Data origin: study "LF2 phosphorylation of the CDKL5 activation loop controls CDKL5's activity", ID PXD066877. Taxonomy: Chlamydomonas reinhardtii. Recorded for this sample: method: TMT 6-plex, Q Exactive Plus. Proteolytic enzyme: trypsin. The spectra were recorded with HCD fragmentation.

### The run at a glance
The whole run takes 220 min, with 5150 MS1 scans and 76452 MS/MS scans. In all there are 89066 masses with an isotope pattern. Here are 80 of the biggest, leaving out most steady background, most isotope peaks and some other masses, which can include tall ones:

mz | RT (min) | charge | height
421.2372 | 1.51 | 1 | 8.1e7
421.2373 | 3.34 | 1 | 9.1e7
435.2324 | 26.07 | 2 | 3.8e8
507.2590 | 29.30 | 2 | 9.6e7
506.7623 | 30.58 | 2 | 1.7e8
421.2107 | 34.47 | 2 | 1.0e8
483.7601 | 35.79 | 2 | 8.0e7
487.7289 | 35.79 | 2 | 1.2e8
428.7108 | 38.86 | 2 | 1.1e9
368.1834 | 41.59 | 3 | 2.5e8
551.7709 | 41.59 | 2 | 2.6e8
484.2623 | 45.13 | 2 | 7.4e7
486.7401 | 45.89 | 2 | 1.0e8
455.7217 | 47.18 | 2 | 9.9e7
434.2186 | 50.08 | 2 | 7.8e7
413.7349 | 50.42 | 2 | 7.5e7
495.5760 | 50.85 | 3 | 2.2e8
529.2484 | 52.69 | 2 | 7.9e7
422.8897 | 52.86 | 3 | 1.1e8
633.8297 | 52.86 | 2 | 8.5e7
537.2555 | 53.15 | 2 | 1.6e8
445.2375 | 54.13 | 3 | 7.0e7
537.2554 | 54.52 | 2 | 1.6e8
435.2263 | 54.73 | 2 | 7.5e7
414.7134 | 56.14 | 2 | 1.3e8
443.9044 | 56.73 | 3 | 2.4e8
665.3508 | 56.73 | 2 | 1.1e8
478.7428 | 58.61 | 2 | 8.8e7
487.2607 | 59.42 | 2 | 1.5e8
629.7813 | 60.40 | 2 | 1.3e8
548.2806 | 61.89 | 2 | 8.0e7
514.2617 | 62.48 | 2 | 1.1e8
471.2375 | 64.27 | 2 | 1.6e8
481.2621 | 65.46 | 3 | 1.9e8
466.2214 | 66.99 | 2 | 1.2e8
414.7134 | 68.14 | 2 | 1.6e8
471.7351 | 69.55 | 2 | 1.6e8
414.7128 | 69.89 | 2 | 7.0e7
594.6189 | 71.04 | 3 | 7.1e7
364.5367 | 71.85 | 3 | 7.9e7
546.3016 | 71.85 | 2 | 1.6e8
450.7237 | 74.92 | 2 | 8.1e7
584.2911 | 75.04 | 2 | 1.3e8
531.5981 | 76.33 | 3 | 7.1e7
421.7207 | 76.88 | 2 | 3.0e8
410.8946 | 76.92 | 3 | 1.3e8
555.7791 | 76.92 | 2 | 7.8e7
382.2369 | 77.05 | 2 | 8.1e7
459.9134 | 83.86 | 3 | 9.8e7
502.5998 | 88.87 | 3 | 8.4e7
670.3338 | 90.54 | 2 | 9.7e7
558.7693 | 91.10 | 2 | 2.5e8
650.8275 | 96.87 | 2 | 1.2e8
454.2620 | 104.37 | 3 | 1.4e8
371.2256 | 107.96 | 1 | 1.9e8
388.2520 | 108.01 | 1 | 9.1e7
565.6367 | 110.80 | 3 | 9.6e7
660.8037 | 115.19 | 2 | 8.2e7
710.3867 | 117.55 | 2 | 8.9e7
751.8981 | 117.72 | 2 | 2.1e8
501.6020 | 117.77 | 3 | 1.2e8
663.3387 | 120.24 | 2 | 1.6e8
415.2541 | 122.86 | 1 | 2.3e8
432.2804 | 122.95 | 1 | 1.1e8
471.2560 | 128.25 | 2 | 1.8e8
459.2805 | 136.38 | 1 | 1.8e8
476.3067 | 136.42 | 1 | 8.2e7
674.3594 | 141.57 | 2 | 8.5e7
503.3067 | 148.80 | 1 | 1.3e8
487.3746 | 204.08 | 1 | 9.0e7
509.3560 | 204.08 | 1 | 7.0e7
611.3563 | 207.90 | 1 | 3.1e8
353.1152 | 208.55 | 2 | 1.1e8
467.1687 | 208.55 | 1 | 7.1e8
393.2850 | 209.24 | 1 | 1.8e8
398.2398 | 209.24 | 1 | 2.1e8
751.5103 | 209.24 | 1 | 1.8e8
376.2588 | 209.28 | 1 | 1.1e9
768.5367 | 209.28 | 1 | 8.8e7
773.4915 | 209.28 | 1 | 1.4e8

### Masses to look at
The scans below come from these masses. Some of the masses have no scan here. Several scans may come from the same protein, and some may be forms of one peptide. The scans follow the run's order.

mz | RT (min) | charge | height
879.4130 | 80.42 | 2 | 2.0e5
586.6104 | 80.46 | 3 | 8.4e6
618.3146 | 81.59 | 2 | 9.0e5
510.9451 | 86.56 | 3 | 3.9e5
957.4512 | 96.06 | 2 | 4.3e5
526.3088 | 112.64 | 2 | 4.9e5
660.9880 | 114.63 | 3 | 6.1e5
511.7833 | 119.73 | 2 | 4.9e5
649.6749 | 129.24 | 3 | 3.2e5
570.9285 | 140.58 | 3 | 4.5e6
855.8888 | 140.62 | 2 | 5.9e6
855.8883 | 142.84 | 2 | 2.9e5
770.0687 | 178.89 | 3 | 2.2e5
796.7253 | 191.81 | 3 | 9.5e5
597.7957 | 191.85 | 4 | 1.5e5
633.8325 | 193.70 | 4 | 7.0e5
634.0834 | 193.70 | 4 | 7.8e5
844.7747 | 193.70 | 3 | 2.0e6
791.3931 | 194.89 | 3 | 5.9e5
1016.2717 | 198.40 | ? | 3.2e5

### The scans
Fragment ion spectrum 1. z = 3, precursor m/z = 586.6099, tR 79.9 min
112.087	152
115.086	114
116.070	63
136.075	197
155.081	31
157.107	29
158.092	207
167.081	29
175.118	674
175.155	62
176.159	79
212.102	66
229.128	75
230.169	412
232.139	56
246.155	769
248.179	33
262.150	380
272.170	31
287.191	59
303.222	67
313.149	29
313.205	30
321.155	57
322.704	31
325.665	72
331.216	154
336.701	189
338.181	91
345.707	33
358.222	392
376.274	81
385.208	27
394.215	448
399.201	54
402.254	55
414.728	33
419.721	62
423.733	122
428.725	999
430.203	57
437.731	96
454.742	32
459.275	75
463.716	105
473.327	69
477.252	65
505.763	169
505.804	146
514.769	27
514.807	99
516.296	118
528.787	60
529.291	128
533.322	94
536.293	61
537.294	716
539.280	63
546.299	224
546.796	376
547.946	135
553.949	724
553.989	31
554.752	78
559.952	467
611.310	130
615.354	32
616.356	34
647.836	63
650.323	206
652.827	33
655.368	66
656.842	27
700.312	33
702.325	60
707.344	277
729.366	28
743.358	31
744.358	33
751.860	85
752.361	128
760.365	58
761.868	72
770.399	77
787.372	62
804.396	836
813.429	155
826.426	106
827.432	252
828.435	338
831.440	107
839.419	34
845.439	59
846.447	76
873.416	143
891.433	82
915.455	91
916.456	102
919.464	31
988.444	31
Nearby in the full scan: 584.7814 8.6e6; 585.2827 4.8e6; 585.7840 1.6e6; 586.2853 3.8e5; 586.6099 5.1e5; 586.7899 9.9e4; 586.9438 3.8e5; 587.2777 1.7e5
Peak annotations: imm. R-NH3 = 112.087 | imm. Y = 136.075 | internal PG = 155.081 | y1-H2O = 157.107 | y1-NH3 = 158.092 | y1 = 175.118 | internal PN = 212.102 | cleaved tag = 230.169 | a1 = 303.222 | internal PNT = 313.149 | y2-NH3 = 321.155 | y5++ = 325.665 | b1 = 331.216 | b5++ = 336.701 | y2 = 338.181 | b6-H2O++ = 385.208 | b6++ = 394.215 | b2 = 402.254 | b7-H3PO4++ = 428.725 | b3 = 459.275 | b8-H3PO4++ = 477.252 | b9-H3PO4++ = 505.763 | b4 = 516.296 | prec-H3PO4+++ = 553.949 | b9++ = 554.752 | b11-H3PO4++ = 611.310 | y5 = 650.323 | b5-NH3 = 655.368 | y6 = 707.344 | b13-H3PO4++ = 743.358 | b6-NH3 = 770.399 | y7-NH3 = 787.372 | y7 = 804.396 | y8-H3PO4 = 873.416 | y9-H3PO4 = 988.444
Top candidate: [+229.1629]-TAGGRDS[+79.9663]PGPNTYR, probability 99%

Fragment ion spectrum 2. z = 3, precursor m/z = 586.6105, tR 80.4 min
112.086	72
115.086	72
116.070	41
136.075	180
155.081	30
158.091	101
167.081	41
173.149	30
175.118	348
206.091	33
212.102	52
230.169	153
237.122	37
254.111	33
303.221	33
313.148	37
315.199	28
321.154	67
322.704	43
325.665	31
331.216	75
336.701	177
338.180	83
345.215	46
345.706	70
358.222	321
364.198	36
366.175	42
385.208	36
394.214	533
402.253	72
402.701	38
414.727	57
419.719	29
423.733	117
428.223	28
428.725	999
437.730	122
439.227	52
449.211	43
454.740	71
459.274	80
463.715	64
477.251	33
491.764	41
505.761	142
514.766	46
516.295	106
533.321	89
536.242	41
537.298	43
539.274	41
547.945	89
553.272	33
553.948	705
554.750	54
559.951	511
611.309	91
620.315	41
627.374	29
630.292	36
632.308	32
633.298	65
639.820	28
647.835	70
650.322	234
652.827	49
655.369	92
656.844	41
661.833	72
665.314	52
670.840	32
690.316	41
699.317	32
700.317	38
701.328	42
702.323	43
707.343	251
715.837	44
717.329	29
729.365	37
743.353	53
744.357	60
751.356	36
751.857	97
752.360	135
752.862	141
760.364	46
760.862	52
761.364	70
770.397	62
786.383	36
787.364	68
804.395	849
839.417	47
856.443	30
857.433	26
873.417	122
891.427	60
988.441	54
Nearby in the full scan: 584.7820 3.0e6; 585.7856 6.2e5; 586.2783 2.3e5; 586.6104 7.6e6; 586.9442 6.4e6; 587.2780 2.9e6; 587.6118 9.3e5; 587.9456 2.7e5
Same precursor as scan 1. Recurring here: scan 1's b6++, b9++, y1, y2, y5, y5++, y6 and y7.
Peak annotations: imm. R-NH3 = 112.086 | imm. Y = 136.075 | internal PG = 155.081 | y1-NH3 = 158.091 | y1 = 175.118 | internal PN = 212.102 | cleaved tag = 230.169 | a1 = 303.221 | internal PNT = 313.148 | y2-NH3 = 321.154 | y5++ = 325.665 | b1 = 331.216 | b5++ = 336.701 | y2 = 338.180 | internal PGPN = 366.175 | b6-H2O++ = 385.208 | b6++ = 394.214 | b2 = 402.253 | y7++ = 402.701 | b7-H3PO4++ = 428.725 | y3 = 439.227 | b3 = 459.274 | b8-H3PO4++ = 477.251 | b9-H3PO4++ = 505.761 | b4 = 516.295 | y4-NH3 = 536.242 | y4 = 553.272 | prec-H3PO4+++ = 553.948 | b9++ = 554.750 | b11-H3PO4++ = 611.309 | y5-H2O = 632.308 | y5-NH3 = 633.298 | y5 = 650.322 | b5-NH3 = 655.369 | b12-H3PO4++ = 661.833 | y13-H3PO4++ = 665.314 | y6-NH3 = 690.316 | y6 = 707.343 | b6-NH3 = 770.397 | y7-H2O = 786.383 | y7-NH3 = 787.364 | y7 = 804.395 | b7-H3PO4 = 856.443 | y8-H3PO4 = 873.417 | y9-H3PO4 = 988.441
Top candidate: [+229.1629]-TAGGRDS[+79.9663]PGPNTYR, probability 99%

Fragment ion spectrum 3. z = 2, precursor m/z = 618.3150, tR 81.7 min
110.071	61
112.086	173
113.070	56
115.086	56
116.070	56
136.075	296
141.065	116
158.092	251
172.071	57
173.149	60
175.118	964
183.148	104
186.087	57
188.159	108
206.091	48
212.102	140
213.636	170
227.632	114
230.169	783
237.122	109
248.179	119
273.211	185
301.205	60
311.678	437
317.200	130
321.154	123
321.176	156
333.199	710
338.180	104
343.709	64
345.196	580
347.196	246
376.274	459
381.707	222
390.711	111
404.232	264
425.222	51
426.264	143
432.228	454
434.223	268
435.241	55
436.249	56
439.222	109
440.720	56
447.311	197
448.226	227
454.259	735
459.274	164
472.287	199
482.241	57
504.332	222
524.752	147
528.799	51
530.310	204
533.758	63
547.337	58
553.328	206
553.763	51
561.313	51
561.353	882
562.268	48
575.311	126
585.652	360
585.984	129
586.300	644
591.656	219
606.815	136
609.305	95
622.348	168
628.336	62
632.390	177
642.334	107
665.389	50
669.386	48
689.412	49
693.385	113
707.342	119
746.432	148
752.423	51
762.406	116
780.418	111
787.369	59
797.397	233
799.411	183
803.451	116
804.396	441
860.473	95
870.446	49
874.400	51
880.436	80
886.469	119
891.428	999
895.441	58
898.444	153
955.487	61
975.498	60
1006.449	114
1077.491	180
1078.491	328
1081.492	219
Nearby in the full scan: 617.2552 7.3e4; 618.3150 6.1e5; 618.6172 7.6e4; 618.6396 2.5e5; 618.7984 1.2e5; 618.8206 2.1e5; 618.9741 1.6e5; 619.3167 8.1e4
Relative to scan 1, the neutral mass is about 522.19 Da lighter. Recurring here: that scan's y1, y2, y6 and y7.
Peak annotations: imm. R-NH3 = 112.086 | imm. Y = 136.075 | y1-NH3 = 158.092 | y1 = 175.118 | cleaved tag = 230.169 | a1 = 317.200 | y2-NH3 = 321.154 | y2 = 338.180 | b1 = 345.196 | a2 = 404.232 | b2 = 432.228 | b4 = 586.300 | prec-H2O++ = 609.305 | y6 = 707.342 | y7-NH3 = 787.369 | b6 = 797.397 | y7 = 804.396 | a7 = 870.446 | y8-NH3 = 874.400 | b7-H2O = 880.436 | y8 = 891.428 | b7 = 898.444
Top candidate: [+229.1629]-DSPGPNTYR, probability 99%

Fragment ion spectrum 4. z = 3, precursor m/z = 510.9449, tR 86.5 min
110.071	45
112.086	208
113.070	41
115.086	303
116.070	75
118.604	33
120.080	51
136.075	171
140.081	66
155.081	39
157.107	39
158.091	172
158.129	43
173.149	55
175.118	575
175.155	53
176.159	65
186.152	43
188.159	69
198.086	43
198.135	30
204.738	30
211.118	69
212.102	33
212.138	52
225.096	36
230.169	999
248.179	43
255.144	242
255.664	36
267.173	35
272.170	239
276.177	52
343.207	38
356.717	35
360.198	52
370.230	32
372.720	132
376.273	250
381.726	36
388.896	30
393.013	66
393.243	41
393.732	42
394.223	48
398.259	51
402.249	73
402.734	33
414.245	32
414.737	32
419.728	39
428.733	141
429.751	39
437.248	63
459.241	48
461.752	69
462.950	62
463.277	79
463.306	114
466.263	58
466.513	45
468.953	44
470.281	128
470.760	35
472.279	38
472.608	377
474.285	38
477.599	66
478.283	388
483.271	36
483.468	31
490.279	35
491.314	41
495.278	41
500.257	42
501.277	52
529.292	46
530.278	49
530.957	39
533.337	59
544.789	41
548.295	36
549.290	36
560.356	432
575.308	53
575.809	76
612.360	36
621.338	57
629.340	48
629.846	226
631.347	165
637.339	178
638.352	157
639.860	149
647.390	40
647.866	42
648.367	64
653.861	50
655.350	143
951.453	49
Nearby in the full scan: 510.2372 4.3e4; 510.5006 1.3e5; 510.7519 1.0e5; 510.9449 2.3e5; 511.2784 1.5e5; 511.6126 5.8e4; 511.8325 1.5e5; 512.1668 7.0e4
Peak annotations: imm. R-NH3 = 112.086 | imm. F = 120.080 | cleaved tag = 230.169 | b2++ = 267.173 | y3-NH3++ = 272.170 | y1 = 376.273 | y5-H3PO4++ = 393.243 | b4-H2O++ = 393.732 | b4-NH3++ = 394.223 | b4++ = 402.734 | b5-H3PO4++ = 437.248 | y2 = 463.306 | prec-H3PO4+++ = 478.283 | b7-H3PO4++ = 529.292 | b2 = 533.337 | y3 = 560.356 | b3-NH3 = 631.347 | b3 = 648.367
Top candidate: [+229.1629]-FRDRS[+79.9663]PSK[+229.1629], probability 80%; or anything else, probability 20%

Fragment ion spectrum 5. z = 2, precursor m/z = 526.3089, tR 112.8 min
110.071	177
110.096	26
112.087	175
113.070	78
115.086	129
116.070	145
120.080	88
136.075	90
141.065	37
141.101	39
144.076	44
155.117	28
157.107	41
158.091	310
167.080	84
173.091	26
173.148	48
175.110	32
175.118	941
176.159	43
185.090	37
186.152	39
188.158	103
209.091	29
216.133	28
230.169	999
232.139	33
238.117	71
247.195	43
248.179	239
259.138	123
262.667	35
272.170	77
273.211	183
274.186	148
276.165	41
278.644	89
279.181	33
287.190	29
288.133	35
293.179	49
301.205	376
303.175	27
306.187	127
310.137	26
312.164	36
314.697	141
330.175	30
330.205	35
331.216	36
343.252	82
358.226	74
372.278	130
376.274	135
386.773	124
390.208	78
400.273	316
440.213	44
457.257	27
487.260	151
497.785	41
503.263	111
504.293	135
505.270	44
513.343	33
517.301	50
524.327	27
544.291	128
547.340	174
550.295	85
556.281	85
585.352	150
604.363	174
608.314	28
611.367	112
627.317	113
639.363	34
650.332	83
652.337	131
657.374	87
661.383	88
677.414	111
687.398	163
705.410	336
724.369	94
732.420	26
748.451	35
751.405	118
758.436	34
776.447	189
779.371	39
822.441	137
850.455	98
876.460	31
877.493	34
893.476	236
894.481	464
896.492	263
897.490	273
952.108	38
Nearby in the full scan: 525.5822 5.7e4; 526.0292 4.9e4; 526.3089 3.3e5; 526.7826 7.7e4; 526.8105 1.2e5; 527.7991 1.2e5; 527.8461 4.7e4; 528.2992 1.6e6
Peak annotations: imm. R-NH3 = 112.087 | imm. F = 120.080 | y1-H2O = 157.107 | y1-NH3 = 158.091 | y1 = 175.118 | cleaved tag = 230.169 | y2-NH3 = 259.138 | a1 = 273.211 | y2 = 276.165 | b1 = 301.205 | y3-NH3 = 330.175 | a2 = 372.278 | b2 = 400.273 | y5-H2O = 487.260 | y5 = 505.270 | prec-H2O++ = 517.301 | b3 = 547.340 | b4 = 604.363 | y6 = 652.337 | a5 = 677.414 | b5-H2O = 687.398 | b5 = 705.410 | a6 = 748.451 | y7 = 751.405 | b6-H2O = 758.436 | b6 = 776.447 | b7 = 877.493
Top candidate: [+229.1629]-AVFGTATR, probability 99%

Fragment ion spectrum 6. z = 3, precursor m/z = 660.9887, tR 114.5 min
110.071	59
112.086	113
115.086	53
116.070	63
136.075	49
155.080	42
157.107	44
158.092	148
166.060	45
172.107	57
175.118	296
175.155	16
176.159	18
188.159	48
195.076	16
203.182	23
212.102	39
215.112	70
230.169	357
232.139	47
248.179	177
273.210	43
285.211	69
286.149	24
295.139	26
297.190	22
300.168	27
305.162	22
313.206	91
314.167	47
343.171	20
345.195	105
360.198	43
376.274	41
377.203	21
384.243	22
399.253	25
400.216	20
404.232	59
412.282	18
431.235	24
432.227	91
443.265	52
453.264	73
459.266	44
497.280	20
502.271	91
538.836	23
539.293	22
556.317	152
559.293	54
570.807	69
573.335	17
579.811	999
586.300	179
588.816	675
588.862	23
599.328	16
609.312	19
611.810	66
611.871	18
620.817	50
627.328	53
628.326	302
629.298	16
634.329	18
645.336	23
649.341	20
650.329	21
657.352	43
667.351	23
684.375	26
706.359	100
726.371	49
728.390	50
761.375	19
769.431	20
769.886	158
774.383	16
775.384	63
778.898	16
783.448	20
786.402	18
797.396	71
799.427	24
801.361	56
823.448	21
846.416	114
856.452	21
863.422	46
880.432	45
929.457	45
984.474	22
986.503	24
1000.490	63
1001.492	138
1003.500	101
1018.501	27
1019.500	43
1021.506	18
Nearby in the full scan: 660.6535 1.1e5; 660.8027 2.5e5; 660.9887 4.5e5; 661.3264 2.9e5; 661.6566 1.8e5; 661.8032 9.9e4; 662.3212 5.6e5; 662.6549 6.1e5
Relative to scan 3, this peptide measures about 745.33 Da heavier. Recurring here: scan 3's b1, b2, b4, b6 and y1.
Peak annotations: imm. R-NH3 = 112.086 | imm. Y = 136.075 | y1-H2O = 157.107 | y1-NH3 = 158.092 | y1 = 175.118 | internal PGG = 212.102 | y2-NH3 = 215.112 | cleaved tag = 230.169 | y2 = 232.139 | b1 = 345.195 | a2 = 404.232 | b2 = 432.227 | y5 = 459.266 | y9++ = 502.271 | y6-NH3 = 539.293 | y6 = 556.317 | b4 = 586.300 | prec-H3PO4+++ = 628.326 | y12-H3PO4++ = 649.341 | y7-NH3 = 667.351 | y7 = 684.375 | y14-H3PO4++ = 726.371 | b6 = 797.396 | y8-NH3 = 823.448 | b7-H3PO4 = 880.432 | y9-NH3 = 986.503
Top candidate: [+229.1629]-DSPGPNT[+79.9663]YRQPGGIGR, probability 99%

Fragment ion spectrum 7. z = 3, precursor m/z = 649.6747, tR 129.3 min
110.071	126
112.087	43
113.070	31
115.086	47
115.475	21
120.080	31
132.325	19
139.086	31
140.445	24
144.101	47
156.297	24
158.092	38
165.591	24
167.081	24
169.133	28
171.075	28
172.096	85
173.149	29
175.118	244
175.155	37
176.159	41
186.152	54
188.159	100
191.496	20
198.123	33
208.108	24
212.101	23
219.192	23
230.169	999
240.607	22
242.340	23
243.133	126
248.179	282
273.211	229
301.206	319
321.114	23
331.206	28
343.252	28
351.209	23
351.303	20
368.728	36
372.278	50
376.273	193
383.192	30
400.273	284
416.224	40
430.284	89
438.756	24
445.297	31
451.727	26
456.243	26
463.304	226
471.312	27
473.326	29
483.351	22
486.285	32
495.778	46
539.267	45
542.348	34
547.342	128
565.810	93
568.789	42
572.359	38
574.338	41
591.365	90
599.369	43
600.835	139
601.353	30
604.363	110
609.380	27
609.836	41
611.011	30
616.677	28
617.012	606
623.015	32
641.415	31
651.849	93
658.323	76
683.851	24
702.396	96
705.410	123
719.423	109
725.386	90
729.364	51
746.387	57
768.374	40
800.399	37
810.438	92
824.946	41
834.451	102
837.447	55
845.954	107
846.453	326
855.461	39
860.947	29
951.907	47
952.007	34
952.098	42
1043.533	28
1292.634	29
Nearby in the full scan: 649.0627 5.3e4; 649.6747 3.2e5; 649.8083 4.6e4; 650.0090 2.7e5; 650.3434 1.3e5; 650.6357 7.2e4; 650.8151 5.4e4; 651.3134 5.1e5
Relative to scan 5, the neutral mass is about 895.40 Da heavier. Shared peaks include scan 5's b1, b2, b3, b4 and b5.
Peak annotations: imm. R-NH3 = 112.087 | imm. F = 120.080 | cleaved tag = 230.169 | a1 = 273.211 | b1 = 301.206 | y4-H2O++ = 351.209 | a2 = 372.278 | y1 = 376.273 | b2 = 400.273 | y2-H2O = 445.297 | y2 = 463.304 | y6++ = 495.778 | b3 = 547.342 | b9-H3PO4++ = 565.810 | y3-NH3 = 574.338 | y3 = 591.365 | b4 = 604.363 | prec-H3PO4+++ = 617.012 | y10-H3PO4++ = 651.849 | y4-NH3 = 702.396 | b5 = 705.410 | y4 = 719.423 | y11-H3PO4++ = 725.386 | y5 = 834.451
Top candidate: [+229.1629]-AVFGTAT[+79.9663]RDQQSK[+229.1629], probability 90%; or [+229.1629]-AVFGT[+79.9663]ATRDQQSK[+229.1629], probability 5%
Same sequence; the site is what is uncertain.

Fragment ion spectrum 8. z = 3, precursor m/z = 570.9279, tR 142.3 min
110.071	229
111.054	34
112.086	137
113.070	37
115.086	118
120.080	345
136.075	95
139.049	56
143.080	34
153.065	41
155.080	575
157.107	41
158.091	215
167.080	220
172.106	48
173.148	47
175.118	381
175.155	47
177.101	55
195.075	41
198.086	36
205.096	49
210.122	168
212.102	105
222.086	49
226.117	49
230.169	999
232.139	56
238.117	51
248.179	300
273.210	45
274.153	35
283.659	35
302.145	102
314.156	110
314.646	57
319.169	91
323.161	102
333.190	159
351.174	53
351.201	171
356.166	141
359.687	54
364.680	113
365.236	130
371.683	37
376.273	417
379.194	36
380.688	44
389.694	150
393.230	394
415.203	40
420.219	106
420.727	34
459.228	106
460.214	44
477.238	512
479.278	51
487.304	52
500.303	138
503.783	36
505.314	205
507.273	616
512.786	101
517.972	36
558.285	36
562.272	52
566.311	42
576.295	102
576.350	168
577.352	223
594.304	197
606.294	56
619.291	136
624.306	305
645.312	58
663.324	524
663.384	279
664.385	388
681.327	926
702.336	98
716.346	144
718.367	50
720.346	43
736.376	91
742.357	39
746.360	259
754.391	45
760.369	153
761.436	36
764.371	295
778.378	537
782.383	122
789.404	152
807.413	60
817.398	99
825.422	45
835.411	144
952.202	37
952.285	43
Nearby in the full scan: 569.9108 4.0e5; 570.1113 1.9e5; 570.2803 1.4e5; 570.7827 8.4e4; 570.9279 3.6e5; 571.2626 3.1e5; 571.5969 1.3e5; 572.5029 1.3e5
Peak annotations: imm. R-NH3 = 112.086 | imm. F = 120.080 | imm. Y = 136.075 | internal PG = 155.080 | y1-H2O = 157.107 | y1-NH3 = 158.091 | y1 = 175.118 | internal GF-CO = 177.101 | internal GF = 205.096 | internal APG = 226.117 | cleaved tag = 230.169 | y2 = 232.139 | y3-NH3 = 302.145 | y3 = 319.169 | a1 = 365.236 | y8-H2O++ = 380.688 | y8++ = 389.694 | b1 = 393.230 | y4 = 420.219 | y5-H2O = 459.228 | y5-NH3 = 460.214 | y5 = 477.238 | a2 = 479.278 | b2 = 507.273 | a3 = 566.311 | b3-H2O = 576.295 | b3 = 594.304 | y6-H2O = 606.294 | y6 = 624.306 | b4-H3PO4 = 663.324 | y7 = 681.327 | y8-H2O = 760.369 | b5-H3PO4 = 764.371 | y8 = 778.378 | b6-H3PO4 = 835.411
Top candidate: [+229.1629]-YNSS[+79.9663]TAPGFGTSGR, probability 90%

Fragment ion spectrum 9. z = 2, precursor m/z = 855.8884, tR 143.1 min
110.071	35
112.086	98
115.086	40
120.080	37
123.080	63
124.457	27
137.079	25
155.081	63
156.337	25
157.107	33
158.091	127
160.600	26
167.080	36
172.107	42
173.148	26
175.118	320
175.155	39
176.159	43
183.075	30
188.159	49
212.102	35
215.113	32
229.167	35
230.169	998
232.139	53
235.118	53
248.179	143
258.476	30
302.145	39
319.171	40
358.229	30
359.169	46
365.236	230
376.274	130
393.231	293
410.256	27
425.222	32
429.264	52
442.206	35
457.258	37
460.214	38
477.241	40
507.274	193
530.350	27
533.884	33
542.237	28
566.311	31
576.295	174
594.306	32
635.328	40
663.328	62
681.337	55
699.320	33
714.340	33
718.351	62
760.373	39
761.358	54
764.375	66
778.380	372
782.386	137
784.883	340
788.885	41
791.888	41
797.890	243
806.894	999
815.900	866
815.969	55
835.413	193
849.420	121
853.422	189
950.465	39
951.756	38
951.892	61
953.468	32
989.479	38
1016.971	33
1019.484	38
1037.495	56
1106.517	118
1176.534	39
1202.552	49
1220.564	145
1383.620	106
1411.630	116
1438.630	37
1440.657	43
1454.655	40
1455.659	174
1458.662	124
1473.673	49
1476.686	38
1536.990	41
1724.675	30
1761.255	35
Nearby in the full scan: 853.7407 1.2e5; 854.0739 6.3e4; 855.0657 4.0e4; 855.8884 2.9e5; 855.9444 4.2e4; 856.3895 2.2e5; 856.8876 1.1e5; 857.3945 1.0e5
Same neutral mass as scan 8, at another charge. A modification may sit on another residue here, which would move the fragments between the two sites. The peaks in common include scan 8's b1, b2, y1, y2, y3, y5 and y8.
Peak annotations: imm. R-NH3 = 112.086 | imm. F = 120.080 | internal PG = 155.081 | y1-H2O = 157.107 | y1-NH3 = 158.091 | y1 = 175.118 | y2-NH3 = 215.113 | cleaved tag = 230.169 | y2 = 232.139 | y3-NH3 = 302.145 | y3 = 319.171 | internal PGFG = 359.169 | a1 = 365.236 | b1 = 393.231 | y5-NH3 = 460.214 | y5 = 477.241 | b2 = 507.274 | b3-H3PO4 = 576.295 | b4-H3PO4 = 663.328 | y8-H2O = 760.373 | y8-NH3 = 761.358 | b5-H3PO4 = 764.375 | y8 = 778.380 | prec-H3PO4++ = 806.894 | b6-H3PO4 = 835.413 | y9 = 849.420 | y10 = 950.465 | b8-H3PO4 = 989.479 | y11-H2O = 1019.484 | y11 = 1037.495 | y12-H3PO4 = 1106.517 | y13-H3PO4 = 1220.564
Top candidate: [+229.1629]-YNS[+79.9663]STAPGFGTSGR, probability 80%; or [+229.1629]-YNSS[+79.9663]TAPGFGTSGR, probability 15%
Same sequence; the site is what is uncertain.

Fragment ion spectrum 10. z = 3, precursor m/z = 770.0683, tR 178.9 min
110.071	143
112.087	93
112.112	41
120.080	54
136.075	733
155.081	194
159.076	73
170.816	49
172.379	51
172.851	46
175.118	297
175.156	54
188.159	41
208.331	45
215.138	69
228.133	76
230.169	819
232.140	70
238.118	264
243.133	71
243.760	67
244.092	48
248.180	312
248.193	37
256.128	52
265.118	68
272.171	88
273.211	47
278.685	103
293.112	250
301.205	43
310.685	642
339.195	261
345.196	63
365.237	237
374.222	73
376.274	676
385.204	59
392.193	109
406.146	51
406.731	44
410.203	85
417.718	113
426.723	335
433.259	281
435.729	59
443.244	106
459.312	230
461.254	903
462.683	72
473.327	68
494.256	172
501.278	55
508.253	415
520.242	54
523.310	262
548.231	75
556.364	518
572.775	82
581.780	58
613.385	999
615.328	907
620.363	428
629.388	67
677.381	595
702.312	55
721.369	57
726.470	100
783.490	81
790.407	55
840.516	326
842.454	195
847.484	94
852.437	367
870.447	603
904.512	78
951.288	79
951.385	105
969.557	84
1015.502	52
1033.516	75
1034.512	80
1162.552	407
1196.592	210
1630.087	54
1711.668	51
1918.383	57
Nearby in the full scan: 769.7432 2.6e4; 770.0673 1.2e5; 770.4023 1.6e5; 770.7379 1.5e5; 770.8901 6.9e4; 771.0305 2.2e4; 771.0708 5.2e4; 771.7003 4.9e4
Peak annotations: imm. Y = 136.075 | internal PG = 155.081 | internal GT = 159.076 | internal EL-CO = 215.138 | internal GGL = 228.133 | cleaved tag = 230.169 | internal PGT-H2O = 238.118 | internal EL = 243.133 | internal EGG = 244.092 | internal PGT = 256.128 | internal TY = 265.118 | y3-CH4SO++ = 278.685 | internal YE = 293.112 | y3++ = 310.685 | y4++ = 339.195 | b2 = 374.222 | y1 = 376.274 | internal PGPGT = 410.203 | a3 = 433.259 | b3-H2O = 443.244 | y2-CH4SO = 459.312 | b3 = 461.254 | y2 = 523.310 | internal PGTYE = 548.231 | y3-CH4SO = 556.364 | y4-CH4SO = 613.385 | b5 = 615.328 | y3 = 620.363 | y4 = 677.381 | y5-CH4SO = 726.470 | y6-CH4SO = 783.490 | y7-CH4SO = 840.516 | a8 = 842.454 | y6 = 847.484 | b8-H2O = 852.437 | b8 = 870.447 | y7 = 904.512 | y8-CH4SO = 969.557 | b9-H2O = 1015.502 | b9 = 1033.516 | b9 isotope = 1034.512 | b10 = 1162.552
Top candidate: [+229.1629]-SGSPGPGTYELEGGLGPM[+15.9949]K[+229.1629], probability 99%

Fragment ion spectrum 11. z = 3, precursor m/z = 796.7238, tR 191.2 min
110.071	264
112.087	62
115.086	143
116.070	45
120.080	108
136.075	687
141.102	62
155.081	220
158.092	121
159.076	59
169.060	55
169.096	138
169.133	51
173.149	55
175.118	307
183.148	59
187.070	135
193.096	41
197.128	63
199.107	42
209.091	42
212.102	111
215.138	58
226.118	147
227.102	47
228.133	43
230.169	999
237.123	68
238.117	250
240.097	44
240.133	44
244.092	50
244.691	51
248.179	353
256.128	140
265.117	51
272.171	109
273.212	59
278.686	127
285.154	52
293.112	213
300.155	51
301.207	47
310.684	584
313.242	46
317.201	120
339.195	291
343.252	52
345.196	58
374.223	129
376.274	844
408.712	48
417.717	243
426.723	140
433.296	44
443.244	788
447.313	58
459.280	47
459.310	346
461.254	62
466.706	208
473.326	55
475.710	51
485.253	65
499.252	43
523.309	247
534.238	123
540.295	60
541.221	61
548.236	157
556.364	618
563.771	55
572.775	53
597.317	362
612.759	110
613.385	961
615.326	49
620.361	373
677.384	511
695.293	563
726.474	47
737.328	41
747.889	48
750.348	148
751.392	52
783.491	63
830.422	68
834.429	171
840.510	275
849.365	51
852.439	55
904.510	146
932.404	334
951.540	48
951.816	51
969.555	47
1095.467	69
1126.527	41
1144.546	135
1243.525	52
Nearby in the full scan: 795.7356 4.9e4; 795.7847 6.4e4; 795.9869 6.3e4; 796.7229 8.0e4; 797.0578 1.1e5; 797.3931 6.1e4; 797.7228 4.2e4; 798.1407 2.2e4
Compared with scan 10, this peptide measures about 79.97 Da heavier. Recurring here: that scan's b2, y1, y2, y3, y3++, y4, y4++ and y7. Shifted by that mass: that scan's b3 to 541.221, b5 to 695.293.
Peak annotations: imm. Y = 136.075 | internal GPG = 212.102 | internal GGL = 228.133 | cleaved tag = 230.169 | internal PGT-H2O = 238.117 | internal EGG = 244.092 | internal PGT = 256.128 | y3-CH4SO++ = 278.686 | internal GGLG = 285.154 | internal LEG = 300.155 | y3++ = 310.684 | b1 = 317.201 | y4++ = 339.195 | b2 = 374.223 | y1 = 376.274 | b3-H3PO4 = 443.244 | y2-CH4SO = 459.310 | y2 = 523.309 | b4-H3PO4 = 540.295 | b3 = 541.221 | internal PGTYE = 548.236 | y3-CH4SO = 556.364 | b5-H3PO4 = 597.317 | y4-CH4SO = 613.385 | y3 = 620.361 | y4 = 677.384 | b5 = 695.293 | b7-H3PO4 = 751.392 | y6-CH4SO = 783.491 | y7-CH4SO = 840.510 | b7 = 849.365 | b8-H3PO4 = 852.439 | y7 = 904.510 | b8-H2O = 932.404 | y8-CH4SO = 969.555 | b9-H2O = 1095.467 | b10-H3PO4 = 1144.546
Top candidate: [+229.1629]-SGS[+79.9663]PGPGTYELEGGLGPM[+15.9949]K[+229.1629], probability 99%

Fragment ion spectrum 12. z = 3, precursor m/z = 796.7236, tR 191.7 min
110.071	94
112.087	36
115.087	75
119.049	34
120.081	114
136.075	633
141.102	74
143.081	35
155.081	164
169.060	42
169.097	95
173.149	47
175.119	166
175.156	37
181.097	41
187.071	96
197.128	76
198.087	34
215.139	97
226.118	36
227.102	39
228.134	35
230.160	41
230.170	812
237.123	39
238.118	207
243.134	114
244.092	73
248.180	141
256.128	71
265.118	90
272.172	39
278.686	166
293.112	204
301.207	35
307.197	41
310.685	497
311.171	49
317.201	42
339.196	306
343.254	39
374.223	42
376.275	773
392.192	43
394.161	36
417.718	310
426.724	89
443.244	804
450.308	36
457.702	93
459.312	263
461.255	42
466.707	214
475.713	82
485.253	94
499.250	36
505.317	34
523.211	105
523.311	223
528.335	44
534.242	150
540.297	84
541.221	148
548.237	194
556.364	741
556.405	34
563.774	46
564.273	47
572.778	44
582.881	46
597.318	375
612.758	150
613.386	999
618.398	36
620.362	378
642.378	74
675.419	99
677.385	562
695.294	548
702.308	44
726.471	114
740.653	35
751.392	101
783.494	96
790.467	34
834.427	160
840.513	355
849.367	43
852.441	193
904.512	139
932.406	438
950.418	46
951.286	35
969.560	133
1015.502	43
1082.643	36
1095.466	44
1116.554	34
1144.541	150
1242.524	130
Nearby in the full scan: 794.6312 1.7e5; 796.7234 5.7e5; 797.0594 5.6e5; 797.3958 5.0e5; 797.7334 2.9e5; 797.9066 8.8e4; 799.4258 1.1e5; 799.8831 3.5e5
The same precursor as scan 11. Shared peaks include that scan's b7, y1, y2, y3, y3++, y4, y4++ and y7.
Peak annotations: imm. Y = 136.075 | internal PG = 155.081 | internal EG-H2O = 169.060 | internal EG = 187.071 | internal EL-CO = 215.139 | internal GGL = 228.134 | cleaved tag = 230.170 | internal TY-CO = 237.123 | internal PGT-H2O = 238.118 | internal EL = 243.134 | internal EGG = 244.092 | internal PGT = 256.128 | internal TY = 265.118 | y3-CH4SO++ = 278.686 | internal YE = 293.112 | y4-CH4SO++ = 307.197 | y3++ = 310.685 | b1 = 317.201 | y4++ = 339.196 | b2 = 374.223 | y1 = 376.275 | internal TYE = 394.161 | b3-H3PO4 = 443.244 | y2-CH4SO = 459.312 | b3-H2O = 523.211 | y2 = 523.311 | b4-H3PO4 = 540.297 | b3 = 541.221 | internal PGTYE = 548.237 | y3-CH4SO = 556.364 | b5-H3PO4 = 597.318 | y4-CH4SO = 613.386 | y3 = 620.362 | y4 = 677.385 | b5 = 695.294 | y5-CH4SO = 726.471 | b7-H3PO4 = 751.392 | y6-CH4SO = 783.494 | y5 = 790.467 | y7-CH4SO = 840.513 | b7 = 849.367 | b8-H3PO4 = 852.441 | y7 = 904.512 | b8-H2O = 932.406 | b8 = 950.418 | y8-CH4SO = 969.560 | b9-H3PO4 = 1015.502 | y9-CH4SO = 1082.643 | b9-H2O = 1095.466 | b10-H3PO4 = 1144.541 | b10 = 1242.524
Top candidate: [+229.1629]-SGS[+79.9663]PGPGTYELEGGLGPM[+15.9949]K[+229.1629], probability 99%

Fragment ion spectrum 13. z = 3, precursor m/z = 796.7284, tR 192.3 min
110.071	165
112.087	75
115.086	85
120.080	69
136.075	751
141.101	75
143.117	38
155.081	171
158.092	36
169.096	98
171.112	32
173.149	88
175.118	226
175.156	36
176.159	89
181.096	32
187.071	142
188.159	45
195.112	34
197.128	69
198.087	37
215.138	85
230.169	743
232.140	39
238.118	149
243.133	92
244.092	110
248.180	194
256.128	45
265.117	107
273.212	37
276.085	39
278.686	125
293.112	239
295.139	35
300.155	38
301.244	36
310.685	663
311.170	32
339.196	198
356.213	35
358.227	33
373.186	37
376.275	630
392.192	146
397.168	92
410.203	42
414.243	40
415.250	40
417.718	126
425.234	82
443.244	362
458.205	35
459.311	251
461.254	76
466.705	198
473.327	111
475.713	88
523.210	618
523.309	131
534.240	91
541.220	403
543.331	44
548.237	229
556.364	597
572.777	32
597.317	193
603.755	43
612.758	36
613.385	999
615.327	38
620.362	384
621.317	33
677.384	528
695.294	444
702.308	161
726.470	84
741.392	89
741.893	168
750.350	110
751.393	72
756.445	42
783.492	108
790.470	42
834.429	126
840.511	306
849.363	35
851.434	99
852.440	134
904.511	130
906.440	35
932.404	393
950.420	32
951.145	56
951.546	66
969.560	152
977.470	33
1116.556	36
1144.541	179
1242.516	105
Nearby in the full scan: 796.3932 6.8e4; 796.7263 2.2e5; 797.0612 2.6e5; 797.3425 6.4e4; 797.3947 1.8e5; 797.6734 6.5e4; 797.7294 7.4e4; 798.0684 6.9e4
Same precursor as scan 11. A modification may sit on another residue here, which would move the fragments between the two sites. Shared peaks include that scan's b7, y1, y2, y3, y3++, y4, y4++ and y7.
Peak annotations: imm. Y = 136.075 | internal GL-CO = 143.117 | internal PG = 155.081 | internal GL = 171.112 | internal EG = 187.071 | internal EL-CO = 215.138 | cleaved tag = 230.169 | internal PGT-H2O = 238.118 | internal EL = 243.133 | internal EGG = 244.092 | internal PGT = 256.128 | internal TY = 265.117 | y3-CH4SO++ = 278.686 | internal YE = 293.112 | internal LEG = 300.155 | y3++ = 310.685 | y4++ = 339.196 | b2-H3PO4 = 356.213 | y1 = 376.275 | b1 = 397.168 | internal PGPGT = 410.203 | b3-H3PO4 = 443.244 | y2-CH4SO = 459.311 | b3-H2O = 523.210 | y2 = 523.309 | b3 = 541.220 | internal PGTYE = 548.237 | y3-CH4SO = 556.364 | b5-H3PO4 = 597.317 | y4-CH4SO = 613.385 | y3 = 620.362 | y4 = 677.384 | b5 = 695.294 | y5-CH4SO = 726.470 | b7-H3PO4 = 751.393 | y6-CH4SO = 783.492 | y5 = 790.470 | y7-CH4SO = 840.511 | b7 = 849.363 | b8-H3PO4 = 852.440 | y7 = 904.511 | b8-H2O = 932.404 | b8 = 950.420 | y8-CH4SO = 969.560 | b10-H3PO4 = 1144.541 | b10 = 1242.516
Top candidate: [+229.1629]-S[+79.9663]GSPGPGTYELEGGLGPM[+15.9949]K[+229.1629], probability 60%; or [+229.1629]-SGS[+79.9663]PGPGTYELEGGLGPM[+15.9949]K[+229.1629], probability 30%
Same sequence; the site is what is uncertain.

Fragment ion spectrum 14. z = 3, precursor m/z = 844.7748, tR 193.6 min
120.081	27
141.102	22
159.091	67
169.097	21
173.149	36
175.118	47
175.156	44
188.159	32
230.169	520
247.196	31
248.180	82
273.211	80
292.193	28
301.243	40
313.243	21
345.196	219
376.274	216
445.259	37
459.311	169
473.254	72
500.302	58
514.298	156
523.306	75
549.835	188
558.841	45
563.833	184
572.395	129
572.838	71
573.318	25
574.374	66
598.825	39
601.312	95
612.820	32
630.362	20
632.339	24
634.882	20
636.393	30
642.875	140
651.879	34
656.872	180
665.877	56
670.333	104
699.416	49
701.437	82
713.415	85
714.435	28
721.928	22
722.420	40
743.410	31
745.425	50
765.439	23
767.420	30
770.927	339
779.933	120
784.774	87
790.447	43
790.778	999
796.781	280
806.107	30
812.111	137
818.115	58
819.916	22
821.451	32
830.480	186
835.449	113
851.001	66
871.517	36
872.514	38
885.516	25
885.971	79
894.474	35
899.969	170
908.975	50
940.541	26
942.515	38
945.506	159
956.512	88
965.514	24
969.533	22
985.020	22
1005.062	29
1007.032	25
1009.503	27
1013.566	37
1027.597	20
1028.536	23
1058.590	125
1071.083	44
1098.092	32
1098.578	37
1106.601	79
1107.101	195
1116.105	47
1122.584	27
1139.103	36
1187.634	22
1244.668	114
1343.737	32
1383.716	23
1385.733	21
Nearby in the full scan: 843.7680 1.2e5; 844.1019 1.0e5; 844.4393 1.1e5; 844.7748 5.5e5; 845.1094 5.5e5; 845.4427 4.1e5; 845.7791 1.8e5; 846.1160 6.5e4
Peak annotations: imm. W = 159.091 | cleaved tag = 230.169 | b1 = 345.196 | y1 = 376.274 | a2 = 445.259 | y2-CH4SO = 459.311 | b2 = 473.254 | b5-H3PO4++ = 514.298 | y2 = 523.306 | b6-H3PO4++ = 563.833 | y3-CH4SO = 572.395 | a3 = 573.318 | b3 = 601.312 | b6++ = 612.820 | y3 = 636.393 | b7-H3PO4++ = 656.872 | b4-H3PO4 = 670.333 | y4-CH4SO = 701.437 | b8-H3PO4++ = 713.415 | y4 = 765.439 | b9-H3PO4++ = 770.927 | prec-H3PO4+++ = 812.111 | b9++ = 819.916 | y5-CH4SO = 830.480 | b10-H3PO4++ = 835.449 | y5 = 894.474 | b11-H3PO4++ = 899.969 | y6-CH4SO = 945.506 | b12-H3PO4++ = 956.512 | y6 = 1009.503 | b5-H3PO4 = 1027.597 | y7-CH4SO = 1058.590 | y7 = 1122.584 | y8-CH4SO = 1244.668 | y9-CH4SO = 1343.737
Top candidate: [+229.1629]-DQQS[+79.9663]K[+229.1629]VWLDEELM[+15.9949]K[+229.1629], probability 99%

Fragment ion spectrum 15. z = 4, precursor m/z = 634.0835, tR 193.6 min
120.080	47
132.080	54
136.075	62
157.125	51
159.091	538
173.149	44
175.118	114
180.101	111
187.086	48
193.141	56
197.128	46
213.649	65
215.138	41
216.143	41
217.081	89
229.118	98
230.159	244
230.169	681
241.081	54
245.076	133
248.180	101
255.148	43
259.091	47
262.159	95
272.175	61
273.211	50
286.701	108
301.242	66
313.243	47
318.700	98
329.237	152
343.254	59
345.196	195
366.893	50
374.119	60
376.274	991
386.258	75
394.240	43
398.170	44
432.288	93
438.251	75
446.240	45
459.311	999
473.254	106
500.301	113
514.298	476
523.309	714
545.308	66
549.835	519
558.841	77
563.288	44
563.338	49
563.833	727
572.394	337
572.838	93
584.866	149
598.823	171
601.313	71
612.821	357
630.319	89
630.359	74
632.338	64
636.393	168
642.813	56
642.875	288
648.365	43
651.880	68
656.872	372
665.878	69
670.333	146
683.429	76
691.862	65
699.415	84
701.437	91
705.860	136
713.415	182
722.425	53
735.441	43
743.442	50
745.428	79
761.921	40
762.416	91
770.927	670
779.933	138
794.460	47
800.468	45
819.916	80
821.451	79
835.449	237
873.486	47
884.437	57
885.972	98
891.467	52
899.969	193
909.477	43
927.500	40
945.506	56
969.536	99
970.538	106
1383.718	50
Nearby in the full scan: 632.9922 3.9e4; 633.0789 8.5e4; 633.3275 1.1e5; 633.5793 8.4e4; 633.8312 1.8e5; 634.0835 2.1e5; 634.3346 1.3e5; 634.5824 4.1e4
Peak annotations: imm. W = 159.091 | internal DE-CO = 217.081 | internal LD = 229.118 | y2-CH4SO++ = 230.159 | cleaved tag = 230.169 | internal EE-H2O = 241.081 | internal DE = 245.076 | internal EE = 259.091 | y2++ = 262.159 | y3-CH4SO++ = 286.701 | y3++ = 318.700 | b1 = 345.196 | internal DEE = 374.119 | y1 = 376.274 | y2-CH4SO = 459.311 | b2 = 473.254 | b5-H3PO4++ = 514.298 | y2 = 523.309 | b5++ = 563.288 | b6-H3PO4++ = 563.833 | y3-CH4SO = 572.394 | b3 = 601.313 | b6++ = 612.821 | y3 = 636.393 | b7-H3PO4++ = 656.872 | b4-H3PO4 = 670.333 | y4-CH4SO = 701.437 | b7++ = 705.860 | b8-H3PO4++ = 713.415 | b9-H3PO4++ = 770.927 | b9++ = 819.916 | b10-H3PO4++ = 835.449 | b10++ = 884.437 | b11-H3PO4++ = 899.969 | y6-CH4SO = 945.506
Top candidate: [+229.1629]-DQQS[+79.9663]K[+229.1629]VWLDEELM[+15.9949]K[+229.1629] isolated at M+1, probability 99%

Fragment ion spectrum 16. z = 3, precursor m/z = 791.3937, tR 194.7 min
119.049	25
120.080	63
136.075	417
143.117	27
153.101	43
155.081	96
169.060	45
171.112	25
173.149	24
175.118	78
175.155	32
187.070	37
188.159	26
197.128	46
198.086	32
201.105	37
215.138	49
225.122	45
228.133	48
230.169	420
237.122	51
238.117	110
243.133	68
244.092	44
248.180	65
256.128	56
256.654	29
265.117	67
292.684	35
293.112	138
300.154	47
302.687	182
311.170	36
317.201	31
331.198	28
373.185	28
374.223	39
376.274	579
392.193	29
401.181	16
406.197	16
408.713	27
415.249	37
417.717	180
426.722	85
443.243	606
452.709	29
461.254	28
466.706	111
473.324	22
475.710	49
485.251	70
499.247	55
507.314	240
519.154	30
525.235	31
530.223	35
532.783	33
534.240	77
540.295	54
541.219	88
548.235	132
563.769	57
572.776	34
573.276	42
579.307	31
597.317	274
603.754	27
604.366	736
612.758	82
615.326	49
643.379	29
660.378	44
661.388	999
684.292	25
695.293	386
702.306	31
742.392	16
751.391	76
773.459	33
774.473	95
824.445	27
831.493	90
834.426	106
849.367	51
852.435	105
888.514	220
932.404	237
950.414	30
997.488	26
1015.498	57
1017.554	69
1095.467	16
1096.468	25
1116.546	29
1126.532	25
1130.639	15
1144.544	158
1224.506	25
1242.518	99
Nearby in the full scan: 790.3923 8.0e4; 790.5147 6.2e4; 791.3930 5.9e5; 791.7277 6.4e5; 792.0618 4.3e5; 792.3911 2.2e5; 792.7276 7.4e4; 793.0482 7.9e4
Compared with scan 12, the neutral mass is about 15.99 Da lighter. The peaks in common include scan 12's b1, b2, b3, b5, b7, b8, b10 and y1. Shifted by that mass, divided by the ion's charge: scan 12's y2 to 507.314, y3 to 604.366, y3++ to 302.687, y4 to 661.388, y4++ to 331.198.
Peak annotations: imm. Y = 136.075 | internal GL-CO = 143.117 | internal PG = 155.081 | internal EG-H2O = 169.060 | internal GL = 171.112 | internal EG = 187.070 | internal EL-CO = 215.138 | internal EL-H2O = 225.122 | internal GGL = 228.133 | cleaved tag = 230.169 | internal TY-CO = 237.122 | internal PGT-H2O = 238.117 | internal EL = 243.133 | internal EGG = 244.092 | internal PGT = 256.128 | internal TY = 265.117 | internal YE = 293.112 | internal LEG = 300.154 | y3++ = 302.687 | b1 = 317.201 | y4++ = 331.198 | b2 = 374.223 | y1 = 376.274 | internal YEL = 406.197 | b3-H3PO4 = 443.243 | y2 = 507.314 | b4-H3PO4 = 540.295 | b3 = 541.219 | internal PGTYE = 548.235 | b5-H3PO4 = 597.317 | y3 = 604.366 | y4-H2O = 643.379 | y4 = 661.388 | b5 = 695.293 | b7-H3PO4 = 751.391 | y5 = 774.473 | y6 = 831.493 | b7 = 849.367 | b8-H3PO4 = 852.435 | y7 = 888.514 | b8-H2O = 932.404 | b8 = 950.414 | b9-H3PO4 = 1015.498 | y8 = 1017.554 | b9-H2O = 1095.467 | y9 = 1130.639 | b10-H3PO4 = 1144.544 | b10-H2O = 1224.506 | b10 = 1242.518
Top candidate: [+229.1629]-SGS[+79.9663]PGPGTYELEGGLGPMK[+229.1629], probability 99%

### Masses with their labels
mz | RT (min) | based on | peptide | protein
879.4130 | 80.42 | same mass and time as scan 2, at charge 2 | [+229.1629]-TAGGRDS[+79.9663]PGPNTYR | Uncharacterized protein (A8HXB8)
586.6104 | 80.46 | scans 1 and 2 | [+229.1629]-TAGGRDS[+79.9663]PGPNTYR | Uncharacterized protein (A8HXB8)
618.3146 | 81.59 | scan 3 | [+229.1629]-DSPGPNTYR | Uncharacterized protein (A8HXB8)
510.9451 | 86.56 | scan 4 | [+229.1629]-FRDRS[+79.9663]PSK[+229.1629] (uncertain) | Uncharacterized protein (A8HXB8), if the peptide is right
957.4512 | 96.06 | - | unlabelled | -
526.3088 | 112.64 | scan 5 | [+229.1629]-AVFGTATR | Uncharacterized protein (A8HXB8)
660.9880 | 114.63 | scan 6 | [+229.1629]-DSPGPNT[+79.9663]YRQPGGIGR | Uncharacterized protein (A8HXB8)
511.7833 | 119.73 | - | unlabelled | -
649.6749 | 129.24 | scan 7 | [+229.1629]-AVFGTAT[+79.9663]RDQQSK[+229.1629] (site uncertain) | Uncharacterized protein (A8HXB8)
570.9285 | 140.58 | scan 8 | [+229.1629]-YNSS[+79.9663]TAPGFGTSGR | Uncharacterized protein (A8HXB8)
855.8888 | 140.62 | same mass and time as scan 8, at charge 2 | [+229.1629]-YNSS[+79.9663]TAPGFGTSGR | Uncharacterized protein (A8HXB8)
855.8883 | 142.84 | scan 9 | [+229.1629]-YNS[+79.9663]STAPGFGTSGR (site uncertain) | Uncharacterized protein (A8HXB8)
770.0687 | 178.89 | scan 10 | [+229.1629]-SGSPGPGTYELEGGLGPM[+15.9949]K[+229.1629] | Uncharacterized protein (A8HXB8)
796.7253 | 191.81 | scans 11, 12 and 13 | [+229.1629]-SGS[+79.9663]PGPGTYELEGGLGPM[+15.9949]K[+229.1629] | Uncharacterized protein (A8HXB8)
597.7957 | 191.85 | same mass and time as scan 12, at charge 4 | [+229.1629]-SGS[+79.9663]PGPGTYELEGGLGPM[+15.9949]K[+229.1629] | Uncharacterized protein (A8HXB8)
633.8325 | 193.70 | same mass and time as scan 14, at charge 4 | [+229.1629]-DQQS[+79.9663]K[+229.1629]VWLDEELM[+15.9949]K[+229.1629] | Uncharacterized protein (A8HXB8)
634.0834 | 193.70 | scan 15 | [+229.1629]-DQQS[+79.9663]K[+229.1629]VWLDEELM[+15.9949]K[+229.1629] isolated at M+1 | Uncharacterized protein (A8HXB8)
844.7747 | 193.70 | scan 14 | [+229.1629]-DQQS[+79.9663]K[+229.1629]VWLDEELM[+15.9949]K[+229.1629] | Uncharacterized protein (A8HXB8)
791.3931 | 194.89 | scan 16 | [+229.1629]-SGS[+79.9663]PGPGTYELEGGLGPMK[+229.1629] | Uncharacterized protein (A8HXB8)
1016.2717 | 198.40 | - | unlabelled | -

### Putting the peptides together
- Scans 1, 2, 3, 5, 6, 7, 8, 9, 10, 11, 12, 13, 14, 15 and 16: 8 peptides of Uncharacterized protein (CHLRE_06g261900v5, A8HXB8). These scans cover residues 76-89, 95-113 and 123-165 of its 297 residues. Scan 4 may belong here too.